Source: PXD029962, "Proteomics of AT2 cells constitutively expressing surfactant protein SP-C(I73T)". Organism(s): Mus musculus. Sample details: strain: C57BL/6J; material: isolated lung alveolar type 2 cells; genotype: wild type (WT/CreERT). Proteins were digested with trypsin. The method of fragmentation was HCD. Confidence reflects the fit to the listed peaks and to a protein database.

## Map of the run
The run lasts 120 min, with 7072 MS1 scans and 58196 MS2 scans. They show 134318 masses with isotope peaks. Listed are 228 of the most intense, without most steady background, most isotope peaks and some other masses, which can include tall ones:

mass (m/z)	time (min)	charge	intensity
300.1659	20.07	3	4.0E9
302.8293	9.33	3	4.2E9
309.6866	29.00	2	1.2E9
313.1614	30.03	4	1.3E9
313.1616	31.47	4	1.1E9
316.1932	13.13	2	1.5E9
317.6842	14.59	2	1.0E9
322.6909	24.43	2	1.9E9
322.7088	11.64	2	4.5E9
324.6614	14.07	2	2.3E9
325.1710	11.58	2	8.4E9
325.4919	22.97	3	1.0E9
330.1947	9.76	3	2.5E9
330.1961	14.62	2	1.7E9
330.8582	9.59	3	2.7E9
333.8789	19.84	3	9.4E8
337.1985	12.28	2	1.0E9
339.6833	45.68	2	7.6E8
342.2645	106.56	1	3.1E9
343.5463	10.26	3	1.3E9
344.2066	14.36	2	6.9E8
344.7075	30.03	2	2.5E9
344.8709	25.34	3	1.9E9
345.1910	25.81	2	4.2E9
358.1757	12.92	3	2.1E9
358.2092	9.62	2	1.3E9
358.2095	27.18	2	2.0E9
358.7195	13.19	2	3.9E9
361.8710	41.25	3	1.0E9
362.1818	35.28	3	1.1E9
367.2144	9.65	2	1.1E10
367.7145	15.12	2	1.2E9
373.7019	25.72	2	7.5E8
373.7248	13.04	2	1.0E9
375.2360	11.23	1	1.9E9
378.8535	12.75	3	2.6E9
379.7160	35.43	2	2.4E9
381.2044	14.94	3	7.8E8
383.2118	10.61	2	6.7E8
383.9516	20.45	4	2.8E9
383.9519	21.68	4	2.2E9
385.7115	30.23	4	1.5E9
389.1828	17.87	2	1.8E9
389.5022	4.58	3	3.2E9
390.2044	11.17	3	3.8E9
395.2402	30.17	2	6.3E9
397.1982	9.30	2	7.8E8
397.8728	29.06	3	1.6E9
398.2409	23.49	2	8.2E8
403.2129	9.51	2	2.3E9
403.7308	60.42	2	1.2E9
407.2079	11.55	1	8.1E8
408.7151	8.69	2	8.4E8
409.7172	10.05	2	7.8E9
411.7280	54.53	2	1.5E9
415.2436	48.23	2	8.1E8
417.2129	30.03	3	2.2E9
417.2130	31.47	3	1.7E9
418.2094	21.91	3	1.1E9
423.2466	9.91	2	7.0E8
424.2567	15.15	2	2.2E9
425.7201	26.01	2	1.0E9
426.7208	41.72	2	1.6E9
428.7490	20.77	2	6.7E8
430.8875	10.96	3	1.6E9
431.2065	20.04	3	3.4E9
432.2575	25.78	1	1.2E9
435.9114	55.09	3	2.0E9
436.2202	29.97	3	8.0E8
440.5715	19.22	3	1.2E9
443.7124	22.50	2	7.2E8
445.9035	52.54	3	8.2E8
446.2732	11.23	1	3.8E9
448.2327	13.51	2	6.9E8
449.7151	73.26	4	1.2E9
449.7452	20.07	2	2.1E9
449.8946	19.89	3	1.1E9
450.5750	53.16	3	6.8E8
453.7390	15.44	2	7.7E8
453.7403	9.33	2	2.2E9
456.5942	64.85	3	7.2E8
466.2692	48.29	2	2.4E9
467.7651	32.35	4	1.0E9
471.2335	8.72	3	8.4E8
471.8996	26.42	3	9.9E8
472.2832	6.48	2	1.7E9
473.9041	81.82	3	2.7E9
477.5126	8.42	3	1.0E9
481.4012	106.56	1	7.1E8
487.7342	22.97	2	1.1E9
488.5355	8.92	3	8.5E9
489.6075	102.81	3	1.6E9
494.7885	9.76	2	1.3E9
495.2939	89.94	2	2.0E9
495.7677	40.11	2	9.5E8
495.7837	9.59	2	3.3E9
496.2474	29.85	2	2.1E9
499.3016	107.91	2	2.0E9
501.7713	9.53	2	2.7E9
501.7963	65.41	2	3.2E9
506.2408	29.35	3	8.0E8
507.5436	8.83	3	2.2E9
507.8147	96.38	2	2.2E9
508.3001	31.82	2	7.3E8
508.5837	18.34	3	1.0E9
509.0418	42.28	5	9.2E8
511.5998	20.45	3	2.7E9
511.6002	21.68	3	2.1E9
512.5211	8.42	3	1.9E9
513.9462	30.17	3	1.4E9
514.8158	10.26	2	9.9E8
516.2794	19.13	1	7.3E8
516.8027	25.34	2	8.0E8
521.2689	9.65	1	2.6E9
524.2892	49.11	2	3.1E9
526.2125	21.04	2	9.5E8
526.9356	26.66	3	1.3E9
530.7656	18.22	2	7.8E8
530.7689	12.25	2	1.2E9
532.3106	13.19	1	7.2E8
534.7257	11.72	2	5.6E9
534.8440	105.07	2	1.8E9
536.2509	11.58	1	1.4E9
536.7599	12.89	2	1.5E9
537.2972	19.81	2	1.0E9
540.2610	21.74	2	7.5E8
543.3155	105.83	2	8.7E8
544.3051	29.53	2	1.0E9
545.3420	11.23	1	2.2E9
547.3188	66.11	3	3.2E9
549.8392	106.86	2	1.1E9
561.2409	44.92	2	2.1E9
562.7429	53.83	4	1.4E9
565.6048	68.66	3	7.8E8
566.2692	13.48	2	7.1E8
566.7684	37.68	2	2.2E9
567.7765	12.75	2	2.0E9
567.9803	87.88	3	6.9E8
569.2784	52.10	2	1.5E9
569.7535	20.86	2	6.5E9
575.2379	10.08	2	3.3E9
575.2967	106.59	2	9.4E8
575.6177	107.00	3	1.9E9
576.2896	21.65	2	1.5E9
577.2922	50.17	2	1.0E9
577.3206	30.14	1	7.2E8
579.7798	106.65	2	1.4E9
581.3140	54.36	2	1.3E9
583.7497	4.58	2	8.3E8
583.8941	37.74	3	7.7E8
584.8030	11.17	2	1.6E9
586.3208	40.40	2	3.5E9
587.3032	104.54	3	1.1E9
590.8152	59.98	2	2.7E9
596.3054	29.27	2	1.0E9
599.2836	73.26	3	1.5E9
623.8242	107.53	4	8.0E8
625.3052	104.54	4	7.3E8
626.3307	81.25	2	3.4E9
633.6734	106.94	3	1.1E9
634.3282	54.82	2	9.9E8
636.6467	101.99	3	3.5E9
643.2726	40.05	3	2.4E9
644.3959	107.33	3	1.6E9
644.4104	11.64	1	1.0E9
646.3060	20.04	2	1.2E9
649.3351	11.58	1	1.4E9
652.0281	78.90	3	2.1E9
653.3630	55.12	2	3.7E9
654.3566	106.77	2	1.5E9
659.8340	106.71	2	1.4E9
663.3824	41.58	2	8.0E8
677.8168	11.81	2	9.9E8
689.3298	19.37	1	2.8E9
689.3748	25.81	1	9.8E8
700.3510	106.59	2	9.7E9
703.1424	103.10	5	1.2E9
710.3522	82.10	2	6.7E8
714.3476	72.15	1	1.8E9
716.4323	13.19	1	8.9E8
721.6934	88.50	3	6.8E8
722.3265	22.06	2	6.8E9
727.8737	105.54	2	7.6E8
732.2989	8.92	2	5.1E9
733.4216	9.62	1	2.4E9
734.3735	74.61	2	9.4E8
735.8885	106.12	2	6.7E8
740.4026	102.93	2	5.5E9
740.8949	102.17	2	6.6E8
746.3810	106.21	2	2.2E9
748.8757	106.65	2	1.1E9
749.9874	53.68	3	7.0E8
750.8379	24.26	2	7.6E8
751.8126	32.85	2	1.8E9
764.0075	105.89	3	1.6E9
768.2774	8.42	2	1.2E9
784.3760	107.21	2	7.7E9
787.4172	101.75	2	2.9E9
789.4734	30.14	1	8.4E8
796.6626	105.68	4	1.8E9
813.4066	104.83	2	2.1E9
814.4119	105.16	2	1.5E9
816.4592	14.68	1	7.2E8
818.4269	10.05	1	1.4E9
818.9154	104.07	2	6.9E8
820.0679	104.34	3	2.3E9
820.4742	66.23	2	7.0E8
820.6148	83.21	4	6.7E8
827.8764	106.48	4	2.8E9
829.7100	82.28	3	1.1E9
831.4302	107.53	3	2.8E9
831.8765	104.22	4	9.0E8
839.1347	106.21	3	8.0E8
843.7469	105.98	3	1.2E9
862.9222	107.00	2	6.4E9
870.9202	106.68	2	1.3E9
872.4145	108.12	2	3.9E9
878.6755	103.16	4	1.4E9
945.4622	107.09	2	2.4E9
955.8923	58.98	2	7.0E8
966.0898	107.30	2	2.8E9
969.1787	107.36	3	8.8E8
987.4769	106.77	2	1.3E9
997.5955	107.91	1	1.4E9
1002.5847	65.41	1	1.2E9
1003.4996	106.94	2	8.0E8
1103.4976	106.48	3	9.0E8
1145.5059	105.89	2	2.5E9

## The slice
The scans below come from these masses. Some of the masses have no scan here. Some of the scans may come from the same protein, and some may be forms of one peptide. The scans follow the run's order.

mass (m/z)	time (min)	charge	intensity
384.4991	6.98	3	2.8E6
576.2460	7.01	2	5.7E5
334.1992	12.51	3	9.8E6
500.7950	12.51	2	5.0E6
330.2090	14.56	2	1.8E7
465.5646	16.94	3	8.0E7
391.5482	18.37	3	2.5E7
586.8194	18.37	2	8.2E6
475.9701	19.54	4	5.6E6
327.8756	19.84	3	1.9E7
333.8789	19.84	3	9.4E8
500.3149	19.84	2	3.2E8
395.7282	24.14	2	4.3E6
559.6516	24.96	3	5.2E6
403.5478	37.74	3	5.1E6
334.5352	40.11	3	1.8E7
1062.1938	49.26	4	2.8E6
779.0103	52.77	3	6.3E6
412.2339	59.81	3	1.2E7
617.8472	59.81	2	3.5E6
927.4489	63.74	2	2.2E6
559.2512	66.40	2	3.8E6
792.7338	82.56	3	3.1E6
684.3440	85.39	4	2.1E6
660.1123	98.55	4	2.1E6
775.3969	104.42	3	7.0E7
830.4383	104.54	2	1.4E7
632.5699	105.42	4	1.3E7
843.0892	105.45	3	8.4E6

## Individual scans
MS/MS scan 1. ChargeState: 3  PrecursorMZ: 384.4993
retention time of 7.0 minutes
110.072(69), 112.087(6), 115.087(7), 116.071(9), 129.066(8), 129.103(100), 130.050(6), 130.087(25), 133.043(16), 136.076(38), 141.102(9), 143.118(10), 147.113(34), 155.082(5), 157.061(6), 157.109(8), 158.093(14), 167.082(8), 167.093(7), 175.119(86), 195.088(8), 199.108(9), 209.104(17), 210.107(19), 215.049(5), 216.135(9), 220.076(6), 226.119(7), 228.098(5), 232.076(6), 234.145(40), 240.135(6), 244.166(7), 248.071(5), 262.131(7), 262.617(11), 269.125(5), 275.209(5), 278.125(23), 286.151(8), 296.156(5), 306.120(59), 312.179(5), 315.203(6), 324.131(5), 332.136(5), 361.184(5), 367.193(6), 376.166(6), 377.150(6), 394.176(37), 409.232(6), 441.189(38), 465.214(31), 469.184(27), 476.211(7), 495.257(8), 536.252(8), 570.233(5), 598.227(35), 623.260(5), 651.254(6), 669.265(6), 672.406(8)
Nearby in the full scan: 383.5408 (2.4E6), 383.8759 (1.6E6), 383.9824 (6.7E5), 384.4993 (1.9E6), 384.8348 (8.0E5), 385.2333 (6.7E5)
Hits:
* EGHYEAAC[Carbamidomethyl]SK [very strong, 99%]
From: Intraflagellar transport protein 70B (Ift70b, Q9CY00) (or a close relative)
Labelled peaks:
110.072 H immonium
129.103 y1-H2O
130.087 y1-NH3
133.043 C(cam) immonium
136.076 Y immonium
147.113 y1
167.093 internal GH-CO
195.088 internal GH
216.135 y2-H2O
220.076 internal C[Carbamidomethyl]S-CO
232.076 internal AC[Carbamidomethyl]
234.145 y2
248.071 internal C[Carbamidomethyl]S
306.120 b3-H2O
324.131 b3
376.166 y3-H2O
377.150 y3-NH3
394.176 y3
465.214 y4
469.184 b4-H2O
536.252 y5
598.227 b5-H2O
669.265 b6-H2O

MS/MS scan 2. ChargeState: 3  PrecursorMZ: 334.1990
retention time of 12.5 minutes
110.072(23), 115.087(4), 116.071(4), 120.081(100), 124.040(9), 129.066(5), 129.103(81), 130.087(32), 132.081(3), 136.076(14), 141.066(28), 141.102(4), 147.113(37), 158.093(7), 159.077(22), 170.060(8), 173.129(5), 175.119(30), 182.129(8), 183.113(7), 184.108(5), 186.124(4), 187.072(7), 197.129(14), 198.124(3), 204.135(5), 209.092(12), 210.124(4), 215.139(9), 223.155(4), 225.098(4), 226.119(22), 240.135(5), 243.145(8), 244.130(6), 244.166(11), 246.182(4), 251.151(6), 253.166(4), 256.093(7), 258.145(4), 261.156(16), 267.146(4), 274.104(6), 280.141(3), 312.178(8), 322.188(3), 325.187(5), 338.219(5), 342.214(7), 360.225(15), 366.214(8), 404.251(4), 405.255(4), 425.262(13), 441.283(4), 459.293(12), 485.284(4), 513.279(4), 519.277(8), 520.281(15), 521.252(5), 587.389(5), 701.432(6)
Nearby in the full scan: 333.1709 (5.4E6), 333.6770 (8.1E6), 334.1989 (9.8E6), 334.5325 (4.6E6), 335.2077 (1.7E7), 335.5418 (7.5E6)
Hits:
* GEINKVVNK [very strong, 99%]
From: RuvB-like 1 (Ruvbl1, P60122)
Labelled peaks:
129.103 y1-H2O
130.087 y1-NH3
147.113 y1
159.077 a2
187.072 b2
243.145 y2-H2O
244.130 y2-NH3
261.156 y2
312.178 b6-H2O(2+)
342.214 y3-H2O
360.225 y3
441.283 y4-H2O
459.293 y4
587.389 y5
701.432 y6

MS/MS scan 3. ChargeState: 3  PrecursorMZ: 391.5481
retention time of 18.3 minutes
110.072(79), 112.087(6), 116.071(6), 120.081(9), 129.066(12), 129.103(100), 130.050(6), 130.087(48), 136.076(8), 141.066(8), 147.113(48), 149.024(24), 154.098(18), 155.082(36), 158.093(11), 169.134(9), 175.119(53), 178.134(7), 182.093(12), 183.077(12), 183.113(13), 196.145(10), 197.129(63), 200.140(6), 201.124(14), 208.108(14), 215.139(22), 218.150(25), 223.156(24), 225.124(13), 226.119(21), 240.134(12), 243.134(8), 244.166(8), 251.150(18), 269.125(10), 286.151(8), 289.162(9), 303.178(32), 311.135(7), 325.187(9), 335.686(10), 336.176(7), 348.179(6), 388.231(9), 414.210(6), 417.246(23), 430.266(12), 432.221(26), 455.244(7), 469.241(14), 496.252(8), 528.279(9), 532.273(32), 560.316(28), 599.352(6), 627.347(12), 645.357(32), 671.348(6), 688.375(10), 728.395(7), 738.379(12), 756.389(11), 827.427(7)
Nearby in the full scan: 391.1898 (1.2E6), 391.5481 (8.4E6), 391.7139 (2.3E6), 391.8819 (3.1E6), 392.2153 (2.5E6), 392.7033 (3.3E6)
Hits:
* ELELQKEQR [strong, 90%]
From: Spectrin alpha chain, non-erythrocytic 1 (Sptan1, P16546)
Labelled peaks:
112.087 R-NH3 immonium
158.093 y1-NH3
175.119 y1
215.139 a2
225.124 b2-H2O
243.134 b2
286.151 y2-NH3
303.178 y2
335.686 y5-H2O(2+)
336.176 y5-NH3(2+)
414.210 y3-H2O
432.221 y3
560.316 y4
671.348 y5-NH3
688.375 y5

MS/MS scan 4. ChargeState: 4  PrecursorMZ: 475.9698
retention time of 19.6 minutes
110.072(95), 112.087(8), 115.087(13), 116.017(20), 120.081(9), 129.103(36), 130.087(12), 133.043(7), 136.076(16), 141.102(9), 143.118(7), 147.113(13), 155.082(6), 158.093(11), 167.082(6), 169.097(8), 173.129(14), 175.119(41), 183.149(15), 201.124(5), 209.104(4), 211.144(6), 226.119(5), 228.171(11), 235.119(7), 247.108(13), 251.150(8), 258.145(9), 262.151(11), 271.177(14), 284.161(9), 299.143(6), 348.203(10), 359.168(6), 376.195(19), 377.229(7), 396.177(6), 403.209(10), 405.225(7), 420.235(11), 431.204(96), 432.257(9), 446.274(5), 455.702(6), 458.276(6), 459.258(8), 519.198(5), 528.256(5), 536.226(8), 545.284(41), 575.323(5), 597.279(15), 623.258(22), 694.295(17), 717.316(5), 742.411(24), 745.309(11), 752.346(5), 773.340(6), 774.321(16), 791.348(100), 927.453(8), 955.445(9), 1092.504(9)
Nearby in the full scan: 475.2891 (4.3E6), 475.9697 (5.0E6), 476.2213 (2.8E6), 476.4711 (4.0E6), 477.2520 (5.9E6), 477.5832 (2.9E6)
Hits:
* EYRPC[Carbamidomethyl]GPLHPASC[Carbamidomethyl]NSR [strong, 90%]
From: Mucin-2 (Muc5b, E9Q5I3)
Labelled peaks:
110.072 H immonium
112.087 R-NH3 immonium
133.043 C(cam) immonium
136.076 Y immonium
141.102 internal PA-CO
155.082 internal GP
158.093 y1-NH3
169.097 internal PA
175.119 y1
183.149 internal PL-CO
211.144 internal PL
235.119 internal HP
251.150 internal LH
262.151 y2
348.203 internal PLH
359.168 y3-NH3
376.195 y3
396.177 y7(2+)
405.225 internal GPLH
431.204 b3-H2O
455.702 y8-H2O(2+)
519.198 y4-NH3
528.256 b4-H2O
536.226 y4
623.258 y5
694.295 y6
745.309 b6-H2O
773.340 y7-H2O
774.321 y7-NH3
791.348 y7
955.445 b8-H2O
1092.504 b9-H2O

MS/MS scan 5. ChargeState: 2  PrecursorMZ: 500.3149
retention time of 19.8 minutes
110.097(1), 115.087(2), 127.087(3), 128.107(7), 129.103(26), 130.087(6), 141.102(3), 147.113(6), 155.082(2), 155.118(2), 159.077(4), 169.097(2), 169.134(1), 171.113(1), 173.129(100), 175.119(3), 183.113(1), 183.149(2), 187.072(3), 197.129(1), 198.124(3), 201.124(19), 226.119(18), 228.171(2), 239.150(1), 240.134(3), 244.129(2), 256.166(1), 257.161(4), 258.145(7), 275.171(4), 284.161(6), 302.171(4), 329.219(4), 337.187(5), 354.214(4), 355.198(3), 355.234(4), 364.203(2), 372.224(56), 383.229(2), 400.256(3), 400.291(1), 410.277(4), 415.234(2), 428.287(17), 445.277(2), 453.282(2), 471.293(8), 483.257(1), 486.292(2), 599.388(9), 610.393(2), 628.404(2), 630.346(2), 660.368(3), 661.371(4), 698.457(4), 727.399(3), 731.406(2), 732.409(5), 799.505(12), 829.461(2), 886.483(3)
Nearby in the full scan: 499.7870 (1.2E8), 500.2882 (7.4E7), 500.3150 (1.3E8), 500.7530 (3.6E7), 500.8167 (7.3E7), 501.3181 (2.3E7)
Hits:
* TVTVKVPQK [very strong, 99%]
From: Aldehyde dehydrogenase, mitochondrial (Aldh2, P47738)
Labelled peaks:
129.103 y1-H2O
130.087 y1-NH3
147.113 y1
169.134 internal VP-CO
173.129 a2
183.113 b2-H2O
197.129 internal VP
198.124 internal PQ-CO
201.124 b2
226.119 internal PQ
228.171 internal VK
256.166 b5-H2O(2+)
257.161 y2-H2O
258.145 y2-NH3
275.171 y2
284.161 b3-H2O
302.171 b3
329.219 internal TVK
354.214 y3-H2O
355.198 y3-NH3
372.224 y3
383.229 b4-H2O
400.256 y7(2+)
428.287 internal VTVK
453.282 y4-H2O
471.293 y4
599.388 y5
610.393 b6-H2O
628.404 b6
698.457 y6
799.505 y7

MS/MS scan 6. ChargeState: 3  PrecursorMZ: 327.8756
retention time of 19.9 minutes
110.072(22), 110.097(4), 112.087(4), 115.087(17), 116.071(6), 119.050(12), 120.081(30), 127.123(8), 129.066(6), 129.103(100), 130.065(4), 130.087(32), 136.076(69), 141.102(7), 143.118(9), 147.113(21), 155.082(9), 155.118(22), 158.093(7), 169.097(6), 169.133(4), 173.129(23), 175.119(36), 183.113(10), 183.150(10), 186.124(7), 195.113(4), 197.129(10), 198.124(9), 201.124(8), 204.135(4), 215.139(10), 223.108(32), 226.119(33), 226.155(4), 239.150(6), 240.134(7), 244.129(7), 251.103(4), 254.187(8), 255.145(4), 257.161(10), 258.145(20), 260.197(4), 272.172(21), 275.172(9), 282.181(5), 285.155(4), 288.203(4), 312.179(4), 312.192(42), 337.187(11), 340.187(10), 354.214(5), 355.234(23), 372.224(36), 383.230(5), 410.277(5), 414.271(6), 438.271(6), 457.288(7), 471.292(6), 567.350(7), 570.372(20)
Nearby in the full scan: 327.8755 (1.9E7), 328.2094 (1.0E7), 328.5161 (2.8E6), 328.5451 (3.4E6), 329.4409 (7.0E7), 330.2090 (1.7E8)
Against scan 5, this peptide measures about 18.01 Da lighter. The peaks in common include scan 5's b2, y1, y2, y3 and y4.
Hits:
* TVT[Dehydrated]VKVPQK [weak, 55%]
* T[Dehydrated]VTVKVPQK [very weak, 25%]
From: Aldehyde dehydrogenase, mitochondrial (Aldh2, P47738), if the peptide is right
Labelled peaks, assuming the first:
129.103 y1-H2O
130.087 y1-NH3
147.113 y1
173.129 a2
183.113 b2-H2O
201.124 b2
257.161 y2-H2O
258.145 y2-NH3
275.172 y2
354.214 y3-H2O
355.234 a4
372.224 y3
383.230 b4
471.292 y4

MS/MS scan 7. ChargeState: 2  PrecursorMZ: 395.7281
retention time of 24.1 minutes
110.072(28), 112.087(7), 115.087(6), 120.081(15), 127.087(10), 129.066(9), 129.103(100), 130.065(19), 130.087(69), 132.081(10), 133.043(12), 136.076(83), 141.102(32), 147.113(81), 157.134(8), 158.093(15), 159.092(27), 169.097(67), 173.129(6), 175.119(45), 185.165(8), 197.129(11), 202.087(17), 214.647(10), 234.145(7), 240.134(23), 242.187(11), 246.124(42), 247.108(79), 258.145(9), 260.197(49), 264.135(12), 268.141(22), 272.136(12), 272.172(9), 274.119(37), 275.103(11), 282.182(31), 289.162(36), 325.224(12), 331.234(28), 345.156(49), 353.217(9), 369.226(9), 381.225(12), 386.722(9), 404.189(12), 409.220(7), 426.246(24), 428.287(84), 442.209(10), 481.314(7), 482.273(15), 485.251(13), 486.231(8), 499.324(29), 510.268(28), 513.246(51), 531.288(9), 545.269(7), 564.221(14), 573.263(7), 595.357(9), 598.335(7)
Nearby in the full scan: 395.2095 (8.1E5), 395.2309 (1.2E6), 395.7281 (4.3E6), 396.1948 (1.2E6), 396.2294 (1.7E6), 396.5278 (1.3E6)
Hits:
* QYAPALK [very strong, 99%]
From: Intraflagellar transport protein 70B (Ift70b, Q9CY00) (or a close relative)
Labelled peaks:
129.103 y1-H2O
130.087 y1-NH3
136.076 Y immonium
147.113 y1
214.647 y4(2+)
240.134 internal APA
242.187 y2-H2O
260.197 y2
264.135 a2
274.119 b2-H2O
275.103 b2-NH3
282.182 internal PAL
331.234 y3
345.156 b3-H2O
353.217 internal APAL
386.722 p-H2O(2+)
428.287 y4
442.209 b4-H2O
499.324 y5
513.246 b5-H2O

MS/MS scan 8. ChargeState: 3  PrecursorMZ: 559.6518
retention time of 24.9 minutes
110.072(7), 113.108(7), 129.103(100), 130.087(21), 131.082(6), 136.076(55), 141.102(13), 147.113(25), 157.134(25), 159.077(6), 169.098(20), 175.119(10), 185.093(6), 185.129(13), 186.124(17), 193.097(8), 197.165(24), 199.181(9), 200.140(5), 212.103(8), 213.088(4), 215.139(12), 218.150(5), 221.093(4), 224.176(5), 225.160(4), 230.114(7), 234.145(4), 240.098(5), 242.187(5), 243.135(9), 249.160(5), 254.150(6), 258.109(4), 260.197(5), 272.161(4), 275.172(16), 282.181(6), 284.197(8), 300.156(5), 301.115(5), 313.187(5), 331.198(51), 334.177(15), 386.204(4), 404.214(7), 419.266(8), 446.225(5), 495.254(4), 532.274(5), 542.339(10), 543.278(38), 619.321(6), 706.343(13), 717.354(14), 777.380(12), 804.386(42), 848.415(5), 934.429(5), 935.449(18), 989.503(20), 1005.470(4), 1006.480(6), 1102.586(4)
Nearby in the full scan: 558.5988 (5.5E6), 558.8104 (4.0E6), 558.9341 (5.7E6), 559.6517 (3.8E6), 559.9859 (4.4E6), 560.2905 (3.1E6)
Hits:
* KILGYIK[Carbamidomethyl]SGQQEGAK [strong, 90%]
From: Aldehyde dehydrogenase, mitochondrial (Aldh2, P47738)
Labelled peaks:
129.103 y1-H2O
130.087 y1-NH3
136.076 Y immonium
147.113 y1
200.140 y2-H2O
218.150 y2
224.176 b2-H2O
225.160 b2-NH3
240.098 internal EGA-H2O
242.187 b2
258.109 internal EGA
275.172 y3
284.197 internal ILG
334.177 internal LGY
386.204 y4-H2O
404.214 y4
495.254 y9(2+)
532.274 y5
543.278 y10-NH3(2+)
717.354 y7
804.386 y8
989.503 y9
1102.586 y10

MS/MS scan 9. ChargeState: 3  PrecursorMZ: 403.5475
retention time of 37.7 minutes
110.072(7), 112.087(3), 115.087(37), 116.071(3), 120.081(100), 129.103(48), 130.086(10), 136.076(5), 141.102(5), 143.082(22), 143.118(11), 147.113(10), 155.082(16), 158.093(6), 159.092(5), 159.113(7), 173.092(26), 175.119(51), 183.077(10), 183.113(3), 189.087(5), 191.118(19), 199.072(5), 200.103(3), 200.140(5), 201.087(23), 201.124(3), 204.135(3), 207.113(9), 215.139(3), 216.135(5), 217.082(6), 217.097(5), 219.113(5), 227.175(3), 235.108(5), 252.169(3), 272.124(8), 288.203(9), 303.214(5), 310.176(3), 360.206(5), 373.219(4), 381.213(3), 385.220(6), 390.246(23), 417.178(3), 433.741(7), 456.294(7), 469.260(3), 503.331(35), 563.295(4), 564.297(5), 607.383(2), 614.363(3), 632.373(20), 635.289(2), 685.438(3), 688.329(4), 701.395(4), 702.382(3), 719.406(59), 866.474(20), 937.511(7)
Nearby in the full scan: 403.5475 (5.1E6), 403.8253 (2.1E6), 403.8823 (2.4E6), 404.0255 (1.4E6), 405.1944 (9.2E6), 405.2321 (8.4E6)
Hits:
* AAEAFSELSKR [very strong, 99%]
From: Epidermal growth factor receptor kinase substrate 8 (Eps8, Q08509)
Labelled peaks:
112.087 R-NH3 immonium
115.087 a2
120.081 F immonium
143.082 b2
158.093 y1-NH3
173.092 internal AE-CO
175.119 y1
183.077 internal AE-H2O
183.113 internal LS-H2O
189.087 internal SE-CO
191.118 internal AF-CO
199.072 internal SE-H2O
201.087 internal AE
201.124 internal LS
207.113 internal FS-CO
216.135 internal SK
217.082 internal SE
217.097 internal FS-H2O
219.113 internal AF
235.108 internal FS
252.169 y4(2+)
272.124 b3
303.214 y2
360.206 y6(2+)
373.219 y3-NH3
390.246 y3
433.741 y7(2+)
469.260 y8(2+)
503.331 y4
614.363 y5-H2O
632.373 y5
701.395 y6-H2O
702.382 y6-NH3
719.406 y6
866.474 y7
937.511 y8

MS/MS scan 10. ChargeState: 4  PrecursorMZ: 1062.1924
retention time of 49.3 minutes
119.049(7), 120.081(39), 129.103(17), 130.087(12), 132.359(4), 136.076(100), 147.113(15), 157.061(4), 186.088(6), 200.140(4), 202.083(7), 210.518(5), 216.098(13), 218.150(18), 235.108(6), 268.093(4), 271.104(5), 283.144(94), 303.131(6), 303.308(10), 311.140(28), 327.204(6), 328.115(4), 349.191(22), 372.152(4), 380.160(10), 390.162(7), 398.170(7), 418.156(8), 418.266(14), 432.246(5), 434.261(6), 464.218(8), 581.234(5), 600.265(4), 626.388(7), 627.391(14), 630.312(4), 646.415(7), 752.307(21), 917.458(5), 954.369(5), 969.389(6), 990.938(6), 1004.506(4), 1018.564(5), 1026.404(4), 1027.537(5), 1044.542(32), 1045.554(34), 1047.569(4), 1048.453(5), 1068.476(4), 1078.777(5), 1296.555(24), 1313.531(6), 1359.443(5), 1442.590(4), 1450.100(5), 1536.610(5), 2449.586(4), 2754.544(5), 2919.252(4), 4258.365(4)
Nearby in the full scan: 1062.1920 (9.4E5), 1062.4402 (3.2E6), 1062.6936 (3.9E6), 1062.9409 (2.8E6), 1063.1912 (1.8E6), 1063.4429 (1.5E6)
Hits:
* YFSSNTEGQC[Carbamidomethyl]GTC[Carbamidomethyl]TNSQIDDC[Carbamidomethyl]RRPDGTIASDC[Carbamidomethyl]QDMAK [strong, 90%]
From: Mucin-2 (Muc5b, E9Q5I3)
Labelled peaks:
120.081 F immonium
129.103 y1-H2O
130.087 y1-NH3
136.076 Y immonium
147.113 y1
186.088 internal GQ
200.140 y2-H2O
202.083 internal SN
216.098 internal NT
218.150 y2
235.108 internal FS
283.144 a2
303.131 internal SNT
311.140 b2
349.191 y3
380.160 b3-H2O
390.162 internal SSNT
398.170 b3
464.218 y4
581.234 b5-H2O
752.307 y6
954.369 y8
990.938 y17(2+)
1048.453 y18(2+)
1296.555 y12

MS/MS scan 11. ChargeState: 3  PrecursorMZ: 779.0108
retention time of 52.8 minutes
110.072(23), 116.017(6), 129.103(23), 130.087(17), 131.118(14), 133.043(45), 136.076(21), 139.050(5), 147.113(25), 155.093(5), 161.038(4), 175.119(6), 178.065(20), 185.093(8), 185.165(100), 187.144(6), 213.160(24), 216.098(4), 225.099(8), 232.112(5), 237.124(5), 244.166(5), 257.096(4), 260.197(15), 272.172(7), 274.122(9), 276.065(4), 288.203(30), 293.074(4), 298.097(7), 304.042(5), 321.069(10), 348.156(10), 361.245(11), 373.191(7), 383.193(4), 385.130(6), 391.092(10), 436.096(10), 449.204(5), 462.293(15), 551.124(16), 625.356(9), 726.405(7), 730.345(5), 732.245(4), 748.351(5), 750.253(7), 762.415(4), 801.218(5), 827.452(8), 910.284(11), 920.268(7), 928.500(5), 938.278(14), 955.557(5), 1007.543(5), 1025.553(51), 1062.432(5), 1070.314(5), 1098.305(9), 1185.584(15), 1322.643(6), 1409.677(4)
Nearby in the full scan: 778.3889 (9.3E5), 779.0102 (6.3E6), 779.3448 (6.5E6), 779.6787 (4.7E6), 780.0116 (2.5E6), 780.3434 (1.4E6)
Hits:
* VLC[Carbamidomethyl]C[Carbamidomethyl]DDYSHC[Carbamidomethyl]PTTTYTTIK [very strong, 99%]
From: Mucin-2 (Muc5b, E9Q5I3)
Labelled peaks:
110.072 H immonium
129.103 y1-H2O
130.087 y1-NH3
133.043 C(cam) immonium
136.076 Y immonium
147.113 y1
185.165 a2
213.160 b2
225.099 internal SH
260.197 y2
274.122 internal LC[Carbamidomethyl]
276.065 internal C[Carbamidomethyl]D
293.074 internal C[Carbamidomethyl]C[Carbamidomethyl]-CO
298.097 internal HC[Carbamidomethyl]
321.069 internal C[Carbamidomethyl]C[Carbamidomethyl]
361.245 y3
373.191 b3
385.130 internal SHC[Carbamidomethyl]
391.092 internal C[Carbamidomethyl]DD
436.096 internal C[Carbamidomethyl]C[Carbamidomethyl]D
462.293 y4
551.124 internal C[Carbamidomethyl]C[Carbamidomethyl]DD
625.356 y5
726.405 y6
827.452 y7
928.500 y8
1007.543 y9-H2O
1025.553 y9
1185.584 y10
1322.643 y11
1409.677 y12

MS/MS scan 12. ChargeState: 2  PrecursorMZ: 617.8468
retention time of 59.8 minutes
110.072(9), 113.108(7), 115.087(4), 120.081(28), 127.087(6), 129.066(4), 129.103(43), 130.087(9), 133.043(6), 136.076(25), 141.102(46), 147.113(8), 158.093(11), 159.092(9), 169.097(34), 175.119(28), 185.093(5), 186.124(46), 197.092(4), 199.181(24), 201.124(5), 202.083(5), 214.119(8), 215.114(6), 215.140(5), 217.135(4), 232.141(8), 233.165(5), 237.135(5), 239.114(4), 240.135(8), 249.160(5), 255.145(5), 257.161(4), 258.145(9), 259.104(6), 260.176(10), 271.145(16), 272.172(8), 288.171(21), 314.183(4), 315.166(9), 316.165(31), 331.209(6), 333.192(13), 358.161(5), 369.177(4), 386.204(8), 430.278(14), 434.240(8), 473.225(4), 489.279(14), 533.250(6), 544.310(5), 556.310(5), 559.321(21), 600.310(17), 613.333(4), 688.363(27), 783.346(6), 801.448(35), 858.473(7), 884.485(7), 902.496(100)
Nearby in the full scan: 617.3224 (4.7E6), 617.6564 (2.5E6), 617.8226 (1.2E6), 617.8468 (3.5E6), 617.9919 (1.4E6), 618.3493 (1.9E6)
Hits:
* FK[Carbamidomethyl]TIEEVVGR [strong, 85%]
From: Aldehyde dehydrogenase, mitochondrial (Aldh2, P47738)
Labelled peaks:
120.081 F immonium
158.093 y1-NH3
175.119 y1
215.114 y2-NH3
215.140 internal TI
232.141 y2
314.183 y3-NH3
316.165 b2-NH3
331.209 y3
333.192 b2
358.161 internal EEV
430.278 y4
434.240 b3
473.225 internal TIEE
544.310 y9(2+)
559.321 y5
688.363 y6
801.448 y7
884.485 y8-H2O
902.496 y8

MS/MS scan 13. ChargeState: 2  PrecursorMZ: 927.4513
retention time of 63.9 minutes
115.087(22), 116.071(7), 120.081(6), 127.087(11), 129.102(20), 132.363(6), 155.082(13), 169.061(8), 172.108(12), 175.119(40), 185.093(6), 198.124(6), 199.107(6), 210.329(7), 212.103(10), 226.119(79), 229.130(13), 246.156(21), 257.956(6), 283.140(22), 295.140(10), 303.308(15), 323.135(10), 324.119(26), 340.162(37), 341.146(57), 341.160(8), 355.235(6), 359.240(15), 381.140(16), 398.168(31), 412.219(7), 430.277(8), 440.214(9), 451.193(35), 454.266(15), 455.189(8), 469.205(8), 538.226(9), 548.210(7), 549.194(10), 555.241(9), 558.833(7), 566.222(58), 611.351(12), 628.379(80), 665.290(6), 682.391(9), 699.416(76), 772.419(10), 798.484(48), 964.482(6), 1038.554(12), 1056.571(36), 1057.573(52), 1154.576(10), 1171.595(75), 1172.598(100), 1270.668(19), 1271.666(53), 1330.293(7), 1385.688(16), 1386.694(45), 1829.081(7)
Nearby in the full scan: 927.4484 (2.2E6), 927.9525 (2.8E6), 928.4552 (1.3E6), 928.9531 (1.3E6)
Hits:
* EGGPQDVDEEVAPTALAR [very strong, 99%]
From: Tight junction protein ZO-3 (Tjp3, Q9QXY1)
Labelled peaks:
127.087 internal GP-CO
155.082 internal GP
169.061 b2-H2O
175.119 y1
198.124 internal PQ-CO
199.107 internal PT
212.103 internal GGP
226.119 internal PQ
229.130 y2-NH3
246.156 y2
283.140 internal GPQ
323.135 b4-H2O
340.162 internal GGPQ
341.146 b4
359.240 y3
398.168 internal GPQD
430.277 y4
440.214 internal PQDV
451.193 b5-H2O
454.266 internal PTALA
469.205 b5
555.241 internal PQDVD
566.222 b6-H2O
611.351 y6-NH3
628.379 y6
665.290 b7-H2O
682.391 y7-NH3
699.416 y7
798.484 y8
1038.554 y10-H2O
1056.571 y10
1154.576 y11-NH3
1171.595 y11
1172.598 y11 13C
1270.668 y12
1385.688 y13

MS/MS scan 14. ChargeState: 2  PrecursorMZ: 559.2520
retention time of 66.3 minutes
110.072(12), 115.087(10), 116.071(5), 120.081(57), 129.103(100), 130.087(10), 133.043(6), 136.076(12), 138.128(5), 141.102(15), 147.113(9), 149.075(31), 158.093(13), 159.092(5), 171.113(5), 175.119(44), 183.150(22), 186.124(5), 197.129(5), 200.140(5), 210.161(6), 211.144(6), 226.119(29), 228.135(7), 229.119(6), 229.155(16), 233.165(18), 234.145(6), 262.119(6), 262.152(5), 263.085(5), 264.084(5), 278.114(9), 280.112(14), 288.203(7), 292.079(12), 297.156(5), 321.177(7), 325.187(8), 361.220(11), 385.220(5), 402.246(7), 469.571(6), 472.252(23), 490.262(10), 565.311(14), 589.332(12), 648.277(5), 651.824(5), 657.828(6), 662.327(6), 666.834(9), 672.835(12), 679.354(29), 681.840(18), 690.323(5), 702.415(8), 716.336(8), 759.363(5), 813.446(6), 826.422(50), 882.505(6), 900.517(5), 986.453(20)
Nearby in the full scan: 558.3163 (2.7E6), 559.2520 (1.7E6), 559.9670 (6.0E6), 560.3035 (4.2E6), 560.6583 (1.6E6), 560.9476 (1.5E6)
Hits:
* MC[Carbamidomethyl]FNYNIR [very strong, 99%]
From: Mucin-2 (Muc5b, E9Q5I3)
Labelled peaks:
120.081 F immonium
133.043 C(cam) immonium
136.076 Y immonium
158.093 y1-NH3
175.119 y1
264.084 a2
288.203 y2
292.079 b2
385.220 y3-NH3
402.246 y3
565.311 y4
662.327 y5-NH3
679.354 y5
826.422 y6
986.453 y7

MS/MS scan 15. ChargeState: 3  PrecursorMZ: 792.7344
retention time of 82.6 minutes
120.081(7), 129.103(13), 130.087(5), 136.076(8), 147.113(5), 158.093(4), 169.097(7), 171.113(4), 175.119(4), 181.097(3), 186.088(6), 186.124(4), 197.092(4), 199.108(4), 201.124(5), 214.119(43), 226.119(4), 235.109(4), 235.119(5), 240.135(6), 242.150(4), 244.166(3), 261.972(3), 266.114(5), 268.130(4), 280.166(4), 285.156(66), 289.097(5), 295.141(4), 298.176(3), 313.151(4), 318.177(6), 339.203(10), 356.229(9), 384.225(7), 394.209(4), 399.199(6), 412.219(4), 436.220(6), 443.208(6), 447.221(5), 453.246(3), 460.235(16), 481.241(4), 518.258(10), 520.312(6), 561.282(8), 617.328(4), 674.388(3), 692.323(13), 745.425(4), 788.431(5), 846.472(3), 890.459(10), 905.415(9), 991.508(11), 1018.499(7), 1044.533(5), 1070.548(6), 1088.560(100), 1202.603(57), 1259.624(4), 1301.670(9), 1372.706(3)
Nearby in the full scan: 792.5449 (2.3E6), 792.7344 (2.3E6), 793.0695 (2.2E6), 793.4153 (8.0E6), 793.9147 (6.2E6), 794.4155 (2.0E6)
Hits:
* KTFPTVNPSTGEVIC[Carbamidomethyl]QVAEGNK [strong, 90%]
From: Aldehyde dehydrogenase, mitochondrial (Aldh2, P47738)
Labelled peaks:
120.081 F immonium
129.103 y1-H2O
130.087 y1-NH3
147.113 y1
318.177 y3
447.221 y4
518.258 y5
617.328 y6
674.388 b6
788.431 b7
905.415 y8
1018.499 y9
1259.624 b12
Likely co-fragmented peptide: VNAVNPTVVMTPMGR/2 at m/z 793.42, with y1 175.119, b2 214.119, b3 285.156, b4 384.225, y4 460.235, y5 561.282, y6 692.323, y8 890.459, y9 991.508, y10 1088.560, y11 1202.603, y12 1301.670, y13 1372.706

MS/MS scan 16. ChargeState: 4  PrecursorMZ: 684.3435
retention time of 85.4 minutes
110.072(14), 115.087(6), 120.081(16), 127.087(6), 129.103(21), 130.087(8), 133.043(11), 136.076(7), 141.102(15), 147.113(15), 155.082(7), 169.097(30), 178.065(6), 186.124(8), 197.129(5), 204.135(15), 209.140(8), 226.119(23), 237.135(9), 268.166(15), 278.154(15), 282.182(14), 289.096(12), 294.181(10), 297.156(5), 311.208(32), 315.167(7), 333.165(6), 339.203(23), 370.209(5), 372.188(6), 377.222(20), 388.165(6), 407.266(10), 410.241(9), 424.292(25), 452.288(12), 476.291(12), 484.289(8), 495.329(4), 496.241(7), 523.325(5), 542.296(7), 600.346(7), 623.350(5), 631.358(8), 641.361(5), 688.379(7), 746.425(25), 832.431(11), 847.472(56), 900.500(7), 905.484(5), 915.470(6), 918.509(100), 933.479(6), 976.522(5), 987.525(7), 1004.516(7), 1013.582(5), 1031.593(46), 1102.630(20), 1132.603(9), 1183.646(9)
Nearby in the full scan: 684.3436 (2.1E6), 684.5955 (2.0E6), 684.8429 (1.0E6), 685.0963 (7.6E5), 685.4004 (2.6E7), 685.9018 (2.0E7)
Hits:
* VREVFGSGTAC[Carbamidomethyl]QVC[Carbamidomethyl]PVHQILYEGK [strong, 90%]
From: Branched-chain-amino-acid aminotransferase, mitochondrial (Bcat2, O35855)
Labelled peaks:
110.072 H immonium
120.081 b2-NH3(2+)
129.103 y1-H2O
130.087 y1-NH3
133.043 C(cam) immonium
136.076 Y immonium
147.113 y1
186.124 y2-H2O
204.135 y2
315.167 y3-H2O
484.289 b4
496.241 y4
631.358 b5
688.379 b6
832.431 b8
905.484 a9
915.470 b9-H2O
933.479 b9
976.522 a10
987.525 y8
1004.516 b10
1183.646 y10

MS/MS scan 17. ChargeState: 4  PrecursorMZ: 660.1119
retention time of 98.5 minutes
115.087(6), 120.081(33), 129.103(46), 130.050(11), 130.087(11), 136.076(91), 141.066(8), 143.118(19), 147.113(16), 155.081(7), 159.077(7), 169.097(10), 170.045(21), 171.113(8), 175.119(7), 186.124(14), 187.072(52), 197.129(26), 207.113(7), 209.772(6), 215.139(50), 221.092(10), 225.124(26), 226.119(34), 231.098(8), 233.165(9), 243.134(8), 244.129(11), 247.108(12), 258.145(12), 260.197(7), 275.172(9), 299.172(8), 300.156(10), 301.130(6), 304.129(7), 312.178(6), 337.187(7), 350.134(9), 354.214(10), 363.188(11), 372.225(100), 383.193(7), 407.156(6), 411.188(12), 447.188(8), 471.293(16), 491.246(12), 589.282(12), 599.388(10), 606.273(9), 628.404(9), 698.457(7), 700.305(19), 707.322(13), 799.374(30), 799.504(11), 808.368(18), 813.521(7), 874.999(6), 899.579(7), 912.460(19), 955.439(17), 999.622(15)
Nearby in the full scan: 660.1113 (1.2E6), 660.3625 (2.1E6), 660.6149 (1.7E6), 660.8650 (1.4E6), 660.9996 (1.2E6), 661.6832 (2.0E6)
Hits:
* ELGEYGLQAYTEVK[Carbamidomethyl]TVTVKVPQK [very weak, 30%]
From: Aldehyde dehydrogenase, mitochondrial (Aldh2, P47738), if the peptide is right
Labelled peaks:
129.103 y1-H2O
130.087 y1-NH3
136.076 Y immonium
147.113 y1
215.139 a2
225.124 b2-H2O
243.134 b2
258.145 y2-NH3
275.172 y2
299.172 internal GLQ
300.156 b3
350.134 internal GEY
354.214 y3-H2O
372.225 y3
407.156 internal GEYG
411.188 b4-H2O
471.293 y4
599.388 y5
698.457 y6
799.504 y7
999.622 y9

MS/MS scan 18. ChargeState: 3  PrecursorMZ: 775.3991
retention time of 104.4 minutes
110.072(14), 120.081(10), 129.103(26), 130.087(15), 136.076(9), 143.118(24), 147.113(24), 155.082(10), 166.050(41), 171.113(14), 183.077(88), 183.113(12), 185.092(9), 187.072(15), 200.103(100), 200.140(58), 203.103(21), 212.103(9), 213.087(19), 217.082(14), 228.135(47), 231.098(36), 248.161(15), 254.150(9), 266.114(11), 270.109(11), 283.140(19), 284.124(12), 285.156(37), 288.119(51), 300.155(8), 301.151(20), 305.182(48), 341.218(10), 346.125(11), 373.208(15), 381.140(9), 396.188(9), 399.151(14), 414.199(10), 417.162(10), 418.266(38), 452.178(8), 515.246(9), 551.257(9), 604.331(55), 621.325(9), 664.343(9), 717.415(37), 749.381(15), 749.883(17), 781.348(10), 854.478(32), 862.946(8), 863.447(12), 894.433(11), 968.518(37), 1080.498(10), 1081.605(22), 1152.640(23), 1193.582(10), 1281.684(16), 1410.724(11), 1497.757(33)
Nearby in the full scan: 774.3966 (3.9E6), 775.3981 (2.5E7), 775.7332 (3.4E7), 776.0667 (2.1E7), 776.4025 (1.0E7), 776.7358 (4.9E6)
Hits:
* AQTEGINISEEALNHLGEIGTK [very strong, 99%]
From: RuvB-like 1 (Ruvbl1, P60122)
Labelled peaks:
110.072 H immonium
129.103 y1-H2O
130.087 y1-NH3
143.118 internal GI-CO
147.113 y1
171.113 internal GI
183.077 b2-NH3
187.072 internal EG
200.103 b2
200.140 internal IN-CO
203.103 internal TE-CO
213.087 internal TE-H2O
217.082 internal SE
228.135 internal IN
231.098 internal TE
248.161 y2
270.109 internal TEG-H2O
283.140 b3-H2O
284.124 b3-NH3
285.156 internal GIN
288.119 internal TEG
300.155 internal EGI
301.151 b3
305.182 y3
341.218 internal INI
346.125 internal SEE
414.199 internal EGIN
417.162 internal SEEA
418.266 y4
604.331 y6
717.415 y7
749.381 y14(2+)
749.883 y14(2+) 13C
854.478 y8
862.946 y16(2+)
863.447 y16(2+) 13C
968.518 y9
1081.605 y10
1152.640 y11
1281.684 y12
1410.724 y13
1497.757 y14

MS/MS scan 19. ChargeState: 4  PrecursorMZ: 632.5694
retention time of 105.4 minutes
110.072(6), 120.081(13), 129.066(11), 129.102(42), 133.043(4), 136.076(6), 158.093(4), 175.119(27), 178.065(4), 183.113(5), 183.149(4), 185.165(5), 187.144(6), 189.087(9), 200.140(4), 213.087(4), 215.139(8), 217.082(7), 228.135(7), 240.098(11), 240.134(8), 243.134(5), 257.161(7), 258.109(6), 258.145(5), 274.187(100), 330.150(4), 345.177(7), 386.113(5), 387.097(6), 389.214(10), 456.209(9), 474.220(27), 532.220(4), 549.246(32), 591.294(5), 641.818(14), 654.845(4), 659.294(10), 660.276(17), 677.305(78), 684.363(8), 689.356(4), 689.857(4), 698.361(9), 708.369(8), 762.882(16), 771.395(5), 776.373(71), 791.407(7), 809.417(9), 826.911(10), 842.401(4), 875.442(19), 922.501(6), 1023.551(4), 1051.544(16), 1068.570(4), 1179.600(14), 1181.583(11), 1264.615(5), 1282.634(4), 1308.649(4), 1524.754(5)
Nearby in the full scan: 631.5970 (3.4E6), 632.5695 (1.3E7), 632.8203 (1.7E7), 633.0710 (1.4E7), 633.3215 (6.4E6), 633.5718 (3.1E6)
Hits:
* SEKEPDRPLETLEQVVQC[Carbamidomethyl]DVR [very strong, 99%]
From: Mucin-2 (Muc5b, E9Q5I3)
Labelled peaks:
133.043 C(cam) immonium
158.093 y1-NH3
175.119 y1
187.144 internal TL-CO
189.087 a2
200.140 internal QV-CO
213.087 internal PD
215.139 internal TL
217.082 b2
228.135 internal QV
240.098 internal EQ-H2O
240.134 internal EK-H2O
243.134 internal LE
257.161 y2-NH3
258.109 internal EQ
258.145 internal EK
274.187 y2
330.150 y5-H2O(2+)
345.177 b3
389.214 y3
456.209 b4-H2O
474.220 b4
532.220 y4-NH3
549.246 y4
591.294 b10(2+)
641.818 b11(2+)
659.294 y5-H2O
660.276 y5-NH3
677.305 y5
689.356 b12-H2O(2+)
689.857 b12-H2O(2+) 13C
698.361 b12(2+)
708.369 internal PDRPLE
762.882 b13(2+)
776.373 y6
826.911 b14(2+)
842.401 b7
875.442 y7
1181.583 b10
1264.615 b11-H2O
1282.634 b11
1524.754 b13

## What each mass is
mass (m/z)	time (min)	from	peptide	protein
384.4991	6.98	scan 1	EGHYEAAC[Carbamidomethyl]SK	Ift70b (or a close relative)
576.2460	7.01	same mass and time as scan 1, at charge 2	EGHYEAAC[Carbamidomethyl]SK	Ift70b (or a close relative)
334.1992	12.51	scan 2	GEINKVVNK	Ruvbl1
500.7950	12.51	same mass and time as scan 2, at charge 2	GEINKVVNK	Ruvbl1
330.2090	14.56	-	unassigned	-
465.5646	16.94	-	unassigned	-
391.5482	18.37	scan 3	ELELQKEQR	Sptan1
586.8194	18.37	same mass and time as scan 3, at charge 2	ELELQKEQR	Sptan1
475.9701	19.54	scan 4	EYRPC[Carbamidomethyl]GPLHPASC[Carbamidomethyl]NSR	Muc5b
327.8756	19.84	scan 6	TVT[Dehydrated]VKVPQK (uncertain)	Aldh2, if the peptide is right
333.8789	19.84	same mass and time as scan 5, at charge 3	TVTVKVPQK	Aldh2
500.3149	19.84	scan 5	TVTVKVPQK	Aldh2
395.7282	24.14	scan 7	QYAPALK	Ift70b (or a close relative)
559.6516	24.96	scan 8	KILGYIK[Carbamidomethyl]SGQQEGAK	Aldh2
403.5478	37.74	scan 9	AAEAFSELSKR	Eps8
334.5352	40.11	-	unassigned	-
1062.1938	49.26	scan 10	YFSSNTEGQC[Carbamidomethyl]GTC[Carbamidomethyl]TNSQIDDC[Carbamidomethyl]RRPDGTIASDC[Carbamidomethyl]QDMAK	Muc5b
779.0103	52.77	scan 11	VLC[Carbamidomethyl]C[Carbamidomethyl]DDYSHC[Carbamidomethyl]PTTTYTTIK	Muc5b
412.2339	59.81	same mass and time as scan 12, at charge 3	FK[Carbamidomethyl]TIEEVVGR	Aldh2
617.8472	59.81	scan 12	FK[Carbamidomethyl]TIEEVVGR	Aldh2
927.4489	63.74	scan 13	EGGPQDVDEEVAPTALAR	Tjp3
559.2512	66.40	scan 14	MC[Carbamidomethyl]FNYNIR	Muc5b
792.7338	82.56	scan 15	KTFPTVNPSTGEVIC[Carbamidomethyl]QVAEGNK	Aldh2
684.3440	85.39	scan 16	VREVFGSGTAC[Carbamidomethyl]QVC[Carbamidomethyl]PVHQILYEGK	Bcat2
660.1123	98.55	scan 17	ELGEYGLQAYTEVK[Carbamidomethyl]TVTVKVPQK (only a guess)	Aldh2, if the peptide is right
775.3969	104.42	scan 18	AQTEGINISEEALNHLGEIGTK	Ruvbl1
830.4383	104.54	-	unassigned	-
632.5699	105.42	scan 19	SEKEPDRPLETLEQVVQC[Carbamidomethyl]DVR	Muc5b
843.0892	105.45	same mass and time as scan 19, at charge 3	SEKEPDRPLETLEQVVQC[Carbamidomethyl]DVR	Muc5b

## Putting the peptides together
- Scans 1 and 7: 2 peptides of Intraflagellar transport protein 70B (Ift70b, Q9CY00). These scans cover residues 166-175 and 202-208 of its 664 residues. Each could also come from a close relative.
- Scans 2 and 18: 2 peptides of RuvB-like 1 (Ruvbl1, P60122). These scans cover residues 277-285 and 379-400 of its 456 residues.
- Scans 4, 10, 11, 14 and 19: 5 peptides of Mucin-2 (Muc5b, E9Q5I3). These scans cover residues 3703-3729, 3821-3841, 4258-4294 and 4411-4426 of its 4800 residues.
- Scans 5, 8, 12 and 15: 4 peptides of Aldehyde dehydrogenase, mitochondrial (Aldh2, P47738). These scans cover residues 54-75, 371-385, 429-438 and 509-517 of its 519 residues. Scans 6 and 17 may belong here too.